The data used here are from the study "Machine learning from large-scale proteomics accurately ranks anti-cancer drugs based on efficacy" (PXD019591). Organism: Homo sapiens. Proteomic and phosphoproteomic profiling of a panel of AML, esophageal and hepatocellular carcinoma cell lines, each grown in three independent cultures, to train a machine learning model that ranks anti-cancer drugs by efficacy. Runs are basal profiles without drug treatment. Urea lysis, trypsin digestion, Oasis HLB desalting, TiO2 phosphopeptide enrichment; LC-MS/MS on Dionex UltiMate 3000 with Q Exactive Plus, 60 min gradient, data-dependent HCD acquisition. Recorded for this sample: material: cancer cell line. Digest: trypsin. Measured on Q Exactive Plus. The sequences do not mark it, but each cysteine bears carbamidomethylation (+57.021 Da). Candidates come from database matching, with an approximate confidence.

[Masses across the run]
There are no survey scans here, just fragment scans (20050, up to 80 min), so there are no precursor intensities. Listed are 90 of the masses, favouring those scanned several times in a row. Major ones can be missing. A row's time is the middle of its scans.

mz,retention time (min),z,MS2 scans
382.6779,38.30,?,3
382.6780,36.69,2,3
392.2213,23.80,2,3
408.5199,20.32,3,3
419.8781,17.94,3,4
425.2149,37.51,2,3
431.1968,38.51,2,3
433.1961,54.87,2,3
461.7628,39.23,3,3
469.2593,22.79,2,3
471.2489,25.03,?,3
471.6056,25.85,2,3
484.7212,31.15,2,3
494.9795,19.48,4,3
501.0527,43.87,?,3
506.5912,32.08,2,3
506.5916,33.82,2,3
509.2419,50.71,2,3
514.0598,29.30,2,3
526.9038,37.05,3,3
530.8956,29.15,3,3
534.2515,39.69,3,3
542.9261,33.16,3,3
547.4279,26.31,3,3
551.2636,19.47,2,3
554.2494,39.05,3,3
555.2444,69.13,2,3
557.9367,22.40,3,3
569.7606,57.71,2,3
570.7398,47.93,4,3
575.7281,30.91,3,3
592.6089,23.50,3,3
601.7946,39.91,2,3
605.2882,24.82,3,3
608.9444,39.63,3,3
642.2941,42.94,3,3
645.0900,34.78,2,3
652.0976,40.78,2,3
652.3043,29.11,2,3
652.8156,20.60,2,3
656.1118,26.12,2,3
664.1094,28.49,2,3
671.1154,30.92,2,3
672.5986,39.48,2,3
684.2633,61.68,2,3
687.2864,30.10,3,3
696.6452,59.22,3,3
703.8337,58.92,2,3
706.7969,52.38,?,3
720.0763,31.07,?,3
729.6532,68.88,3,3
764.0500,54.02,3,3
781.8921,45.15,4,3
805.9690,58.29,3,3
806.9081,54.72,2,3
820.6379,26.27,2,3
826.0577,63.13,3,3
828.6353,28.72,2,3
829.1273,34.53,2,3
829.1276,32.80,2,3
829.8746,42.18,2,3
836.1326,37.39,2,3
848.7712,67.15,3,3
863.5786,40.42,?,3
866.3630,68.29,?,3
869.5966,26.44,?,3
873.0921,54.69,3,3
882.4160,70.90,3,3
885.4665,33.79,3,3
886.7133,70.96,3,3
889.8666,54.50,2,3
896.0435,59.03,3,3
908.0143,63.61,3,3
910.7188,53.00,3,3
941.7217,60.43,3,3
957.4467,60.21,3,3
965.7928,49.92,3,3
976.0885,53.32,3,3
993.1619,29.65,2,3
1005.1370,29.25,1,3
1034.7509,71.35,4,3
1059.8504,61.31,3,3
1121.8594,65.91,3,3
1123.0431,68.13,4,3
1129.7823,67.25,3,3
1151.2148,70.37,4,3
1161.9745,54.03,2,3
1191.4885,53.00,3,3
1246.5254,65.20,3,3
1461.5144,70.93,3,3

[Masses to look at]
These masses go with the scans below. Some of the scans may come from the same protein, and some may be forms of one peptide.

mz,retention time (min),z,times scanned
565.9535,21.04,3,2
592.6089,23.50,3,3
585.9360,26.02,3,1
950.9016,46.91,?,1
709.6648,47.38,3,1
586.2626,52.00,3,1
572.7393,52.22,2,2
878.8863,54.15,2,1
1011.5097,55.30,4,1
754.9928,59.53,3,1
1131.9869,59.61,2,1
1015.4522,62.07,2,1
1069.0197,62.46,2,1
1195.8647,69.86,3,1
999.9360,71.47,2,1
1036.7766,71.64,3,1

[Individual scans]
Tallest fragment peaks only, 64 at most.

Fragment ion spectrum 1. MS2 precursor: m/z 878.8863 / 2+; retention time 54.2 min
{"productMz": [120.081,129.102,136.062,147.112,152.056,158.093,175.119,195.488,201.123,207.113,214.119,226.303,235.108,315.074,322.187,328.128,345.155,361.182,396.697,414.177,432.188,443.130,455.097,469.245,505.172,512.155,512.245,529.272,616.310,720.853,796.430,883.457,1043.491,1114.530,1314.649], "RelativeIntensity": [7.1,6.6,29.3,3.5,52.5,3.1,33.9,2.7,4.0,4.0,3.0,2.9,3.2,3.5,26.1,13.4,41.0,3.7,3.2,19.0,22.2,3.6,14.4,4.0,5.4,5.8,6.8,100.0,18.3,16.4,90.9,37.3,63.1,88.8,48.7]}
Identified fragments:
| m/z | ion |
|---|---|
| 175.12 | y(1) |
| 361.18 | y(3) |
| 529.27 | y(5) |
| 796.43 | y(8) |
| 883.46 | y(9) |
| 1043.49 | y(10) |
| 1114.53 | y(11) |
| 1314.65 | y(13) |
| 315.07 | b(2) |
| 443.13 | b(3) |
| 158.09 | y(1)-NH3 |
| 512.25 | y(5)-NH3 |
| 345.16 | b(3)-H3PO4 |
| 432.19 | b(4)-H3PO4 |
| 512.16 | b(4)-H2O |
| 616.31 | b(6)-H3PO4 |
| 201.12 | int(SL) |
| 120.08 | immonium F |
Peptide call: S(ph)FQSLACSPGLPAADR (confident, 99%)
Source protein: PDZ and LIM domain protein 2 (PDLIM2, Q96JY6)

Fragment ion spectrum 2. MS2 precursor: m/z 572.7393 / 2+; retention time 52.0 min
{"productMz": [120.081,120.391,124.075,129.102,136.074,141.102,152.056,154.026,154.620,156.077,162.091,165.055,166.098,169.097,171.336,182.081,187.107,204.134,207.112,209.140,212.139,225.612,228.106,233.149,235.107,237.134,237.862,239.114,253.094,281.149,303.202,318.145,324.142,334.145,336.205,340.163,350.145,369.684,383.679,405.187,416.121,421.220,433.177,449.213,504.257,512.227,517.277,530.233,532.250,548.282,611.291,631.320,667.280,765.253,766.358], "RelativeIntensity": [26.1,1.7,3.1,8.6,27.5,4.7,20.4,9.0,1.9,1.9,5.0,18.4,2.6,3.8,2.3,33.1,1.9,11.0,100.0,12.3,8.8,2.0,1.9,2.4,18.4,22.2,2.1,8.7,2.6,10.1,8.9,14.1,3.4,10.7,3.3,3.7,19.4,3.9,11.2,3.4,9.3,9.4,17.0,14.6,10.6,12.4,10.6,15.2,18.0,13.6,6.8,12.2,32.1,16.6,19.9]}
Identified fragments:
| m/z | ion |
|---|---|
| 182.08 | y(1) |
| 281.15 | y(2) |
| 517.28 | y(4) |
| 235.11 | b(2) |
| 416.12 | b(3) |
| 765.25 | b(6) |
| 318.15 | b(3)-H3PO4 |
| 667.28 | b(6)-H3PO4 |
| 334.15 | b(6)-H3PO4++ |
| 766.36 | b(7)-H3PO4 |
| 383.68 | b(7)-H3PO4++ |
| 207.11 | a(2) |
| 209.14 | int(HV-CO) |
| 237.13 | int(HV) |
| 253.09 | int(DH) |
| 336.21 | int(HVV) |
| 350.15 | int(PDH) |
| 449.21 | int(PDHV) |
| 548.28 | int(PDHVV) |
| 120.08 | immonium F |
| 136.07 | immonium Y |
Peptide call: SFT(ph)PDHVVY (probable, 95%)
Source protein: Caveolae-associated protein 1 (CAVIN1, Q6NZI2)

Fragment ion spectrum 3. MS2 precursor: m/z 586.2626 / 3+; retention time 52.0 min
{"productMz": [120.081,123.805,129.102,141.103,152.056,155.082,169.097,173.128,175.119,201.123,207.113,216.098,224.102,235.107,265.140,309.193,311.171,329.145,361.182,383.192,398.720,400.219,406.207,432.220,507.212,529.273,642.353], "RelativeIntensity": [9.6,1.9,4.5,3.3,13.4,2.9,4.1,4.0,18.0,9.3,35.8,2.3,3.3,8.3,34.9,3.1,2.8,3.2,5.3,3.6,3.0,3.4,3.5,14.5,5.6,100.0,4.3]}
The same neutral mass as scan 1, in a different charge state, but 2 min earlier. A modification may sit on another residue here, which would move the fragments between the two sites. Shared peaks include that scan's y(1), y(3) and y(5).
Identified fragments:
| m/z | ion |
|---|---|
| 175.12 | y(1) |
| 361.18 | y(3) |
| 432.22 | y(4) |
| 529.27 | y(5) |
| 265.14 | y(5)++ |
| 642.35 | y(6) |
| 398.72 | y(8)++ |
| 235.11 | b(2) |
| 207.11 | a(2) |
| 141.10 | int(PA-CO) |
| 155.08 | int(PG) |
| 169.10 | int(PA) |
| 173.13 | int(SL-CO) |
| 201.12 | int(SL) |
| 216.10 | int(QS) |
| 400.22 | int(QSLA) |
| 120.08 | immonium F |
Peptide call: SFQSLACS(ph)PGLPAADR (likely, 80%); SFQS(ph)LACSPGLPAADR (unlikely, 10%)
Too few site-determining ions to place the modification firmly.
Source protein: PDZ and LIM domain protein 2 (PDLIM2, Q96JY6)

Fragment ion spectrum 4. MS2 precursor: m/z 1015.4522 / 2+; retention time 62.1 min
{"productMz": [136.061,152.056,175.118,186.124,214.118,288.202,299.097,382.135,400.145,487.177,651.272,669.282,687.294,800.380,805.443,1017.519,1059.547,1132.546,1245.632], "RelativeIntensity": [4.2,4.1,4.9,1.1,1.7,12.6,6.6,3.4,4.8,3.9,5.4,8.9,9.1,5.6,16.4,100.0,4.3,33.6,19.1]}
Identified fragments:
| m/z | ion |
|---|---|
| 175.12 | y(1) |
| 288.20 | y(2) |
| 805.44 | y(7) |
| 1017.52 | y(9) |
| 1132.55 | y(10) |
| 1245.63 | y(11) |
| 299.10 | b(4)-H3PO4 |
| 400.15 | b(5)-H3PO4 |
| 487.18 | b(6)-H3PO4 |
| 687.29 | b(8)-H3PO4 |
| 800.38 | b(9)-H3PO4 |
Peptide call: GS(ph)GDTSSLIDPDTSLSELR (likely, 65%); GSGDT(ph)SSLIDPDTSLSELR (unlikely, 15%); GSGDTS(ph)SLIDPDTSLSELR (unlikely, 10%); GSGDTSS(ph)LIDPDTSLSELR (unlikely, 10%)
Too few site-determining ions to place the modification firmly.
Source protein: Leucine-rich repeat flightless-interacting protein 2 (LRRFIP2, Q9Y608)

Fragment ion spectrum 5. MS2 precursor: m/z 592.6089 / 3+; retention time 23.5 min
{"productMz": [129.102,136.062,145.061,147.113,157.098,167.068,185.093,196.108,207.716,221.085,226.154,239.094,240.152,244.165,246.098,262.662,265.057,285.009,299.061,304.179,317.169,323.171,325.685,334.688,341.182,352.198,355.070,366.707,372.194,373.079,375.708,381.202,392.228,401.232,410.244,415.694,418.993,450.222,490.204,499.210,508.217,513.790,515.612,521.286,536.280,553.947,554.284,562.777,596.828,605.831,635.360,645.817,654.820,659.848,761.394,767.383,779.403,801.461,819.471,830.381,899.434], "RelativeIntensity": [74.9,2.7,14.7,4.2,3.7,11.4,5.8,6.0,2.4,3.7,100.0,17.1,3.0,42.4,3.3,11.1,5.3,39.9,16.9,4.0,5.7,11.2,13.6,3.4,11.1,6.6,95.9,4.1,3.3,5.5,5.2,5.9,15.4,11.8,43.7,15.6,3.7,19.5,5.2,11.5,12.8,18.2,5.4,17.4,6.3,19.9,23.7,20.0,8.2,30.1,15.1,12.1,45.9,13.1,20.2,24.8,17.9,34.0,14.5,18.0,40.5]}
Identified fragments:
| m/z | ion |
|---|---|
| 147.11 | y(1) |
| 244.17 | y(2) |
| 508.22 | y(4) |
| 499.21 | y(8)++ |
| 145.06 | b(2) |
| 779.40 | b(8) |
| 129.10 | y(1)-H2O |
| 226.15 | y(2)-H2O |
| 157.10 | y(3)-H3PO4++ |
| 410.24 | y(4)-H3PO4 |
| 490.20 | y(4)-H2O |
| 246.10 | y(4)-NH3++ |
| 899.43 | y(8)-H3PO4 |
| 450.22 | y(8)-H3PO4++ |
| 562.78 | y(10)-H3PO4++ |
| 654.82 | y(12)-H3PO4++ |
| 352.20 | b(4)-H2O |
| 536.28 | b(6)-H2O |
| 317.17 | b(7)-H2O++ |
| 761.39 | b(8)-H2O |
| 381.20 | b(8)-H2O++ |
| 323.17 | int(PQP) |
Peptide call: GSPKPSPQPS(ph)PKPS(ph)PK (confident, 99%)
Source protein: Leiomodin-1 (LMOD1, P29536)

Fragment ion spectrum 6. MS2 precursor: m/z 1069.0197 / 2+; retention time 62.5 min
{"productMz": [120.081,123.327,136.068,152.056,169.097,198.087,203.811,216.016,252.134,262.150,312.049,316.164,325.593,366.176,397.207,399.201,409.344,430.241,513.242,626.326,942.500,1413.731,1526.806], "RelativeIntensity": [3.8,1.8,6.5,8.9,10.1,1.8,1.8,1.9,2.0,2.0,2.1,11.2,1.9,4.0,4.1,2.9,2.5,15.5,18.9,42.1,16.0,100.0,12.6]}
Identified fragments:
| m/z | ion |
|---|---|
| 262.15 | y(2) |
| 430.24 | y(4) |
| 942.50 | y(9) |
| 1413.73 | y(14) |
| 1526.81 | y(15) |
| 316.16 | y(3)-NH3 |
| 198.09 | b(3)-H3PO4 |
| 366.18 | b(5)-H3PO4 |
| 513.24 | b(6)-H3PO4 |
| 626.33 | b(7)-H3PO4 |
| 169.10 | int(PA) |
| 120.08 | immonium F |
Peptide call: GGT(ph)PAFLPSSLSPQSSLPASR (probable, 90%)
Source protein: PDZ and LIM domain protein 2 (PDLIM2, Q96JY6)

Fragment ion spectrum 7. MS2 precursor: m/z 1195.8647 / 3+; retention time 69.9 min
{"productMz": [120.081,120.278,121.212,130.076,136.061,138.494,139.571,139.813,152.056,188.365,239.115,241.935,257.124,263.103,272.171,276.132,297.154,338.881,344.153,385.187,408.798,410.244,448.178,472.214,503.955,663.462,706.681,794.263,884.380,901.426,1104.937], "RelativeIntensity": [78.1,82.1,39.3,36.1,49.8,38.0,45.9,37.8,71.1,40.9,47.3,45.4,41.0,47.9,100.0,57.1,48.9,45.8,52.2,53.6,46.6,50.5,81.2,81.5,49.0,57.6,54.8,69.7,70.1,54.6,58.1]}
Identified fragments: none
Peptide call: unknown

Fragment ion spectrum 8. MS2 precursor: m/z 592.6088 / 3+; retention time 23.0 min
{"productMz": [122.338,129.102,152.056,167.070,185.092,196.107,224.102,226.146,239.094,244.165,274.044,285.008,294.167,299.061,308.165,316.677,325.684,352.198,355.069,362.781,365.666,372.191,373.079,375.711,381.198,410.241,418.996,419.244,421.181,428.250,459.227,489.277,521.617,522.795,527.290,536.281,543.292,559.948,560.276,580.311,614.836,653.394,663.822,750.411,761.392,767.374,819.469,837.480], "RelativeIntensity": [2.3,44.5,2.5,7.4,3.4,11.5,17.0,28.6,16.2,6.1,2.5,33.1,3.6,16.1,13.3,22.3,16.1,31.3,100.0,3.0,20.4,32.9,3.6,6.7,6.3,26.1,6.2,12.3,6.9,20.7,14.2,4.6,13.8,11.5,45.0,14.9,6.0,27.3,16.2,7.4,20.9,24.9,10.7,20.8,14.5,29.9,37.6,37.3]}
Identified fragments:
| m/z | ion |
|---|---|
| 244.17 | y(2) |
| 428.25 | y(4) |
| 653.39 | y(6) |
| 459.23 | y(8)++ |
| 663.82 | y(12)++ |
| 129.10 | y(1)-H2O |
| 410.24 | y(4)-H2O |
| 819.47 | y(8)-H3PO4 |
| 522.80 | y(10)-H3PO4++ |
| 614.84 | y(12)-H3PO4++ |
| 224.10 | b(3)-H3PO4 |
| 352.20 | b(4)-H3PO4 |
| 536.28 | b(6)-H3PO4 |
| 761.39 | b(8)-H3PO4 |
| 381.20 | b(8)-H3PO4++ |
| 421.18 | b(8)-H2O++ |
| 559.95 | parent-H3PO4+++ |
Peptide call: GS(ph)PKPSPQPS(ph)PKPSPK (probable, 90%)
Source protein: Leiomodin-1 (LMOD1, P29536)

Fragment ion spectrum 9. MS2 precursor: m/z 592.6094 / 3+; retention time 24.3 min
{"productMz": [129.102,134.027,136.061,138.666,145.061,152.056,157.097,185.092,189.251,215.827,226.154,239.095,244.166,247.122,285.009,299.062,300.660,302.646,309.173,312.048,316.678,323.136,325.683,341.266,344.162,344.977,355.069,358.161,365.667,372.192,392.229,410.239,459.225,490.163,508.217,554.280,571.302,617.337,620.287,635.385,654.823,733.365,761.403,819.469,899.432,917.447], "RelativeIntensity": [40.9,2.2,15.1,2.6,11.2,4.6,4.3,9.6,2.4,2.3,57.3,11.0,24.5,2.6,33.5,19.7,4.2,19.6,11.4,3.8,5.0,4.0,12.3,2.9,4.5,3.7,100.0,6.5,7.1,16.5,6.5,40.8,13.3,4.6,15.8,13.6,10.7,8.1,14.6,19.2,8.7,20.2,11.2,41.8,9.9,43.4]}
Same precursor as scan 5. A modification may sit on another residue here, which would move the fragments between the two sites. Shared peaks include that scan's b(2), y(2) and y(4).
Identified fragments:
| m/z | ion |
|---|---|
| 244.17 | y(2) |
| 508.22 | y(4) |
| 733.37 | y(6) |
| 917.45 | y(8) |
| 459.23 | y(8)++ |
| 145.06 | b(2) |
| 129.10 | y(1)-H2O |
| 226.15 | y(2)-H2O |
| 157.10 | y(3)-H3PO4++ |
| 410.24 | y(4)-H3PO4 |
| 635.39 | y(6)-H3PO4 |
| 819.47 | y(8)-H3PO4 |
| 899.43 | y(8)-H2O |
| 654.82 | y(12)-H3PO4++ |
Peptide call: GSPKPS(ph)PQPSPKPS(ph)PK (probable, 90%)
Source protein: Leiomodin-1 (LMOD1, P29536)

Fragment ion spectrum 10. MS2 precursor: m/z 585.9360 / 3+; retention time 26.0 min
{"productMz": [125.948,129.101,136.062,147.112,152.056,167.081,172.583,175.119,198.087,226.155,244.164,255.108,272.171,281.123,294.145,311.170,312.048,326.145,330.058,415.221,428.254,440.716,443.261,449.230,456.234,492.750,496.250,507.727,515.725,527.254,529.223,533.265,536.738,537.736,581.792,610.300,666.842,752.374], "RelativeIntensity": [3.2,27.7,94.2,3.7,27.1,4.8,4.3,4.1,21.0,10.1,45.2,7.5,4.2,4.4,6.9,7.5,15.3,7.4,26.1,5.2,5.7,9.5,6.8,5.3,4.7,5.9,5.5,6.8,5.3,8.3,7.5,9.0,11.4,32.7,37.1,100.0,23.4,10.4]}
Identified fragments:
| m/z | ion |
|---|---|
| 147.11 | y(1) |
| 244.16 | y(2) |
| 443.26 | y(4) |
| 533.27 | y(9)++ |
| 581.79 | y(10)++ |
| 610.30 | y(11)++ |
| 666.84 | y(12)++ |
| 129.10 | y(1)-H2O |
| 226.16 | y(2)-H2O |
| 198.09 | b(3)-H3PO4 |
| 326.15 | b(4)-H3PO4 |
| 496.25 | b(6)-H3PO4 |
Peptide call: AGS(ph)QLGPGYQHHAQPK (confident, 99%)
Source protein: Kinesin-like protein KIF23 (KIF23, Q02241)

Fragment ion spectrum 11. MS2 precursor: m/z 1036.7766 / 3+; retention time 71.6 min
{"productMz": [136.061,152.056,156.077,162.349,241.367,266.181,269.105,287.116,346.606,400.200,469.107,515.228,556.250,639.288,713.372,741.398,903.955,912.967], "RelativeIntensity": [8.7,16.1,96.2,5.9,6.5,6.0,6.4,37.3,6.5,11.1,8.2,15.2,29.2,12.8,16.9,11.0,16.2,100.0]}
Identified fragments:
| m/z | ion |
|---|---|
| 156.08 | y(1) |
| 287.12 | y(2) |
| 400.20 | y(3) |
| 515.23 | y(4) |
| 741.40 | y(6) |
| 912.97 | y(16)++ |
| 269.11 | y(2)-H2O |
| 903.96 | y(16)-H2O++ |
| 556.25 | int(PASYH) |
Peptide call: GGQS(ph)DDDEDEGVPASYHTVSLQLLDLMH (unlikely, 35%); GGQSDDDEDEGVPASYHTVS(ph)LQLLDLMH (unlikely, 15%); GGQSDDDEDEGVPASYHT(ph)VSLQLLDLMH (unlikely, 5%)
Too few site-determining ions to place the modification firmly.
Source protein: Isoform 2 of Golgi-specific brefeldin A-resistance guanine nucleotide exchange factor 1 (GBF1, Q92538-2), if the peptide is right

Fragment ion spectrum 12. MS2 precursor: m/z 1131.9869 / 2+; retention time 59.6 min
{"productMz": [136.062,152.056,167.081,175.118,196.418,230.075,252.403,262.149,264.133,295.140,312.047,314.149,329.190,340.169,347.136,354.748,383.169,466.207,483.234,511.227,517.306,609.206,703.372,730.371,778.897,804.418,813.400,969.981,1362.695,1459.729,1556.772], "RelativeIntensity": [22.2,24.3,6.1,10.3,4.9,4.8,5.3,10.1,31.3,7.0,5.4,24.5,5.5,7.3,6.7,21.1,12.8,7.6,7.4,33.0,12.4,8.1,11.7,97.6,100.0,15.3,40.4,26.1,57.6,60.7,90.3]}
Identified fragments:
| m/z | ion |
|---|---|
| 175.12 | y(1) |
| 262.15 | y(2) |
| 517.31 | y(5) |
| 703.37 | y(7) |
| 804.42 | y(8) |
| 1362.70 | y(14) |
| 1459.73 | y(15) |
| 730.37 | y(15)++ |
| 1556.77 | y(16) |
| 778.90 | y(16)++ |
| 813.40 | y(17)-H3PO4++ |
| 295.14 | b(4)-H3PO4 |
| 609.21 | b(6)-H3PO4 |
Peptide call: AGS(ph)PFS(ph)PPPSSSSLTGEAAISR (probable, 90%)
Source protein: PDZ and LIM domain protein 2 (PDLIM2, Q96JY6)

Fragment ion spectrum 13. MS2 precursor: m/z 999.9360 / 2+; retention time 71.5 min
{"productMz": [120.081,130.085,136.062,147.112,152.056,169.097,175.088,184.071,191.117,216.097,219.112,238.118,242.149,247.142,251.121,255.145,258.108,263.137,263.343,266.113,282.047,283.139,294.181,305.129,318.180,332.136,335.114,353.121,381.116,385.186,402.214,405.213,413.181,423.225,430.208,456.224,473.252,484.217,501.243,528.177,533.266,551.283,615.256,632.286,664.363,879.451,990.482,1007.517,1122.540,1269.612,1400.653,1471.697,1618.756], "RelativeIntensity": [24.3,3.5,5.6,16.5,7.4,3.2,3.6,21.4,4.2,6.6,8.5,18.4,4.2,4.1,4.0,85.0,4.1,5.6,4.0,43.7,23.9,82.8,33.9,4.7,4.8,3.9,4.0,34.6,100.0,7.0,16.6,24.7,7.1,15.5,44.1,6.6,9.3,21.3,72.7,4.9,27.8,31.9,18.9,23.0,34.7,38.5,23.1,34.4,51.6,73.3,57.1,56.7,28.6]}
Identified fragments:
| m/z | ion |
|---|---|
| 147.11 | y(1) |
| 294.18 | y(2) |
| 423.23 | y(3) |
| 551.28 | y(4) |
| 664.36 | y(5) |
| 879.45 | y(7) |
| 1007.52 | y(8) |
| 1122.54 | y(9) |
| 1269.61 | y(10) |
| 1400.65 | y(11) |
| 1471.70 | y(12) |
| 1618.76 | y(13) |
| 282.05 | b(2) |
| 381.12 | b(3) |
| 528.18 | b(4) |
| 130.09 | y(1)-NH3 |
| 405.21 | y(3)-H2O |
| 533.27 | y(4)-H2O |
| 990.48 | y(8)-NH3 |
| 184.07 | b(2)-H3PO4 |
| 283.14 | b(3)-H3PO4 |
| 430.21 | b(4)-H3PO4 |
| 501.24 | b(5)-H3PO4 |
| 632.29 | b(6)-H3PO4 |
| 353.12 | a(3) |
| 191.12 | int(FA-CO) |
| 216.10 | int(QS) |
| 219.11 | int(FA) |
| 242.15 | int(QI) |
| 247.14 | int(VF) |
| 258.11 | int(QE) |
| 318.18 | int(VFA) |
| 120.08 | immonium F |
Peptide call: S(ph)NVFAMFDQSQIQEFK (confident, 99%)
Source protein: Myosin regulatory light polypeptide 9 (MYL9, P24844) (or a close relative)

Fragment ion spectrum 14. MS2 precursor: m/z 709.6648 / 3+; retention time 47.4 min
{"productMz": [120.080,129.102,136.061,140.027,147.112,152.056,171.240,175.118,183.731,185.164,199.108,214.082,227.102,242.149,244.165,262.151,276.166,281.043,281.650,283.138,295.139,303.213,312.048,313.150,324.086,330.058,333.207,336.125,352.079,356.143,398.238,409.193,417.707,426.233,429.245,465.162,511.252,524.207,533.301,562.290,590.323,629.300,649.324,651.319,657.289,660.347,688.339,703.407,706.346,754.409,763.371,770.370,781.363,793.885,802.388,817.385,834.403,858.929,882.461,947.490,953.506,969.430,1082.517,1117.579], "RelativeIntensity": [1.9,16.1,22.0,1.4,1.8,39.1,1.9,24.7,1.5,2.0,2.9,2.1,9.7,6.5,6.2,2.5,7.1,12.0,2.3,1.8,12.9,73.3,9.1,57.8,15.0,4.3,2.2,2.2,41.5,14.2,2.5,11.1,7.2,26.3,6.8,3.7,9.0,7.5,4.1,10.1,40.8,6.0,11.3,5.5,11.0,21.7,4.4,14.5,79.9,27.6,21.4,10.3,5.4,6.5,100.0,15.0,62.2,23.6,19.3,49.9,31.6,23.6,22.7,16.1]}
Identified fragments:
| m/z | ion |
|---|---|
| 175.12 | y(1) |
| 303.21 | y(2) |
| 562.29 | y(5) |
| 281.65 | y(5)++ |
| 649.32 | y(6) |
| 706.35 | y(7) |
| 834.40 | y(8) |
| 417.71 | y(8)++ |
| 947.49 | y(9) |
| 802.39 | y(15)++ |
| 858.93 | y(16)++ |
| 524.21 | b(4) |
| 688.34 | y(7)-H2O |
| 409.19 | y(8)-NH3++ |
| 313.15 | b(3)-H3PO4 |
| 426.23 | b(4)-H3PO4 |
| 781.36 | b(7)-H3PO4 |
| 969.43 | b(9)-H3PO4 |
| 1082.52 | b(10)-H3PO4 |
| 199.11 | int(PE-CO) |
| 227.10 | int(PE) |
| 242.15 | int(LQ) |
| 356.14 | int(PEE) |
| 657.29 | int(PEEMGL) |
Peptide call: S(ph)DKLPEEMGLLQGSSGDKR (confident, 99%)
Source protein: Cell surface glycoprotein MUC18 (MCAM, P43121)

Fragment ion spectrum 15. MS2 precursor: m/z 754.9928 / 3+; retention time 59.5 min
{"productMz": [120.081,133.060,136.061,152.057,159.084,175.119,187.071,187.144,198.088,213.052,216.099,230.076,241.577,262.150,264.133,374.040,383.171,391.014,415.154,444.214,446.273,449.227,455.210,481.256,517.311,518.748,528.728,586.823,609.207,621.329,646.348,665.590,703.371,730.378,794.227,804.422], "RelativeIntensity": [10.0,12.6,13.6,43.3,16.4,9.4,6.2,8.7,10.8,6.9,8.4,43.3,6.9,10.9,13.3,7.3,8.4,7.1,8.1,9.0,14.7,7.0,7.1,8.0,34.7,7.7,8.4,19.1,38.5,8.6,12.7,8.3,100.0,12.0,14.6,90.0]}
The same neutral mass as scan 12, at another charge and at about the same time. Recurring here: scan 12's y(1), y(2), y(5), y(7), y(8) and y(15)++.
Identified fragments:
| m/z | ion |
|---|---|
| 175.12 | y(1) |
| 262.15 | y(2) |
| 446.27 | y(4) |
| 517.31 | y(5) |
| 646.35 | y(6) |
| 703.37 | y(7) |
| 804.42 | y(8) |
| 730.38 | y(15)++ |
| 198.09 | b(3)-H3PO4 |
| 609.21 | b(6)-H3PO4 |
| 187.07 | int(GE) |
| 120.08 | immonium F |
Peptide call: AGS(ph)PFS(ph)PPPSSSSLTGEAAISR (possible, 55%); AGSPFS(ph)PPPSSS(ph)SLTGEAAISR (unlikely, 5%); AGSPFS(ph)PPPSSSS(ph)LTGEAAISR (unlikely, 5%); AGSPFS(ph)PPPSS(ph)SSLTGEAAISR (unlikely, 5%)
Too few site-determining ions to place the modification firmly.
Source protein: PDZ and LIM domain protein 2 (PDLIM2, Q96JY6), if the peptide is right

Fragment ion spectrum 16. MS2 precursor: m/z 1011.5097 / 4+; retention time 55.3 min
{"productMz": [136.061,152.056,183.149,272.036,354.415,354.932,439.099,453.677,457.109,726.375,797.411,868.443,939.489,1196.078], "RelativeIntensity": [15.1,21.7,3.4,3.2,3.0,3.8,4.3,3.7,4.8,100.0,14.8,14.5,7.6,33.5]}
Identified fragments:
| m/z | ion |
|---|---|
| 726.38 | y(6) |
| 797.41 | y(7) |
| 868.44 | y(8) |
| 939.49 | y(9) |
| 1196.08 | b(22)++ |
Peptide call: S(ph)PHPAIQPLQAPQPAVHVQGQEPLTASMLAAAPPQEQK (possible, 55%)
Source protein: Polyadenylate-binding protein 4 (PABPC4, Q13310), if the peptide is right

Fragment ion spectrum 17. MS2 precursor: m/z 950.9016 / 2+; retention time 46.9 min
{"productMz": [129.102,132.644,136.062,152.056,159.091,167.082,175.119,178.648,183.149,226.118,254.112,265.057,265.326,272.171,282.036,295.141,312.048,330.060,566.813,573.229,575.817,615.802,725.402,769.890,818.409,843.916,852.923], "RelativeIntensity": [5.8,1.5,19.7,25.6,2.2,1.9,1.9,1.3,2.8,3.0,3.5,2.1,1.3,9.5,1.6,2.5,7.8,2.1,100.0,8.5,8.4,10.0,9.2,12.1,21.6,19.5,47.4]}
Identified fragments:
| m/z | ion |
|---|---|
| 175.12 | y(1) |
| 272.17 | y(2) |
| 725.40 | y(6) |
| 615.80 | y(10)++ |
| 265.06 | b(2) |
| 566.81 | y(10)-H3PO4++ |
| 769.89 | y(14)-H3PO4++ |
| 818.41 | y(15)-H3PO4++ |
| 167.08 | b(2)-H3PO4 |
| 254.11 | b(3)-H3PO4 |
| 573.23 | b(6)-H3PO4 |
| 226.12 | int(PQ) |
Peptide call: S(ph)PSFGDPQLS(ph)PEARPR (probable, 90%)
Source protein: a variant or close relative of Supervillin (SVIL, O95425)

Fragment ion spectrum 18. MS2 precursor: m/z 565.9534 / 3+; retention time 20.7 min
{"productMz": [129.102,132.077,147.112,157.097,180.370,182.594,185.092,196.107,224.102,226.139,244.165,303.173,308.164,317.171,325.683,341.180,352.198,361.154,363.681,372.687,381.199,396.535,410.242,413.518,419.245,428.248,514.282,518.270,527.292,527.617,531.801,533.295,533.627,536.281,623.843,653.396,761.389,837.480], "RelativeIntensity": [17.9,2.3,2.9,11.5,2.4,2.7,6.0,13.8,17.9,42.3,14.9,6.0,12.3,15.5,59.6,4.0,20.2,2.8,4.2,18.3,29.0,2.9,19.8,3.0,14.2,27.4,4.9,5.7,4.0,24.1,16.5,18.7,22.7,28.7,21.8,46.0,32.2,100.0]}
Compared with scan 8, this peptide measures about 79.97 Da lighter. The peaks in common include scan 8's y(2), y(4) and y(6). Moved by the same mass, divided by the ion's charge: that scan's y(8)++ to 419.25, y(12)++ to 623.84.
Identified fragments:
| m/z | ion |
|---|---|
| 147.11 | y(1) |
| 244.17 | y(2) |
| 428.25 | y(4) |
| 653.40 | y(6) |
| 837.48 | y(8) |
| 419.25 | y(8)++ |
| 531.80 | y(10)++ |
| 623.84 | y(12)++ |
| 129.10 | y(1)-H2O |
| 157.10 | y(3)-H2O++ |
| 410.24 | y(4)-H2O |
| 224.10 | b(3)-H3PO4 |
| 352.20 | b(4)-H3PO4 |
| 536.28 | b(6)-H3PO4 |
| 317.17 | b(7)-H3PO4++ |
| 761.39 | b(8)-H3PO4 |
| 381.20 | b(8)-H3PO4++ |
| 533.30 | parent-H3PO4+++ |
| 185.09 | int(PS) |
| 533.63 | parent-H3PO4+++ isotope |
Peptide call: GS(ph)PKPSPQPSPKPSPK (confident, 98%)
Source protein: Leiomodin-1 (LMOD1, P29536)

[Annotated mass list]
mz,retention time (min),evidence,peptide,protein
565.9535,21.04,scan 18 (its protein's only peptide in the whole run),GS(ph)PKPSPQPSPKPSPK,LMOD1 (rests on one peptide)
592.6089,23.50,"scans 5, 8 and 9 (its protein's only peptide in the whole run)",GSPKPSPQPS(ph)PKPS(ph)PK,LMOD1 (rests on one peptide)
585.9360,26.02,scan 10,AGS(ph)QLGPGYQHHAQPK,KIF23
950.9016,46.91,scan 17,S(ph)PSFGDPQLS(ph)PEARPR,a variant or close relative of SVIL
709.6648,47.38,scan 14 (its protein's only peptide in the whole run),S(ph)DKLPEEMGLLQGSSGDKR,MCAM (rests on one peptide)
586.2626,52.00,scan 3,SFQSLACS(ph)PGLPAADR (site uncertain),PDLIM2
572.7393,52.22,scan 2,SFT(ph)PDHVVY,CAVIN1
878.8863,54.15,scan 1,S(ph)FQSLACSPGLPAADR,PDLIM2
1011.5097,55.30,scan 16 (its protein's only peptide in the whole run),S(ph)PHPAIQPLQAPQPAVHVQGQEPLTASMLAAAPPQEQK (uncertain),"PABPC4, if the peptide is right (rests on one peptide)"
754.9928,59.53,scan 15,AGS(ph)PFS(ph)PPPSSSSLTGEAAISR (uncertain),"PDLIM2, if the peptide is right"
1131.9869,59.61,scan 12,AGS(ph)PFS(ph)PPPSSSSLTGEAAISR,PDLIM2
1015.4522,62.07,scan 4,GS(ph)GDTSSLIDPDTSLSELR (site uncertain),LRRFIP2
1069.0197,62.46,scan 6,GGT(ph)PAFLPSSLSPQSSLPASR,PDLIM2
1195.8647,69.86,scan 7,unassigned,-
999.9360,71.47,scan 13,S(ph)NVFAMFDQSQIQEFK,MYL9 (or a close relative)
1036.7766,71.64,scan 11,GGQS(ph)DDDEDEGVPASYHTVSLQLLDLMH (only a guess),"GBF1, if the peptide is right"

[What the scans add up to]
- Scans 1, 3, 6 and 12: 3 peptides of PDZ and LIM domain protein 2 (PDLIM2, Q96JY6). These scans cover residues 132-169 and 255-275 of its 352 residues. Scan 15 may belong here too.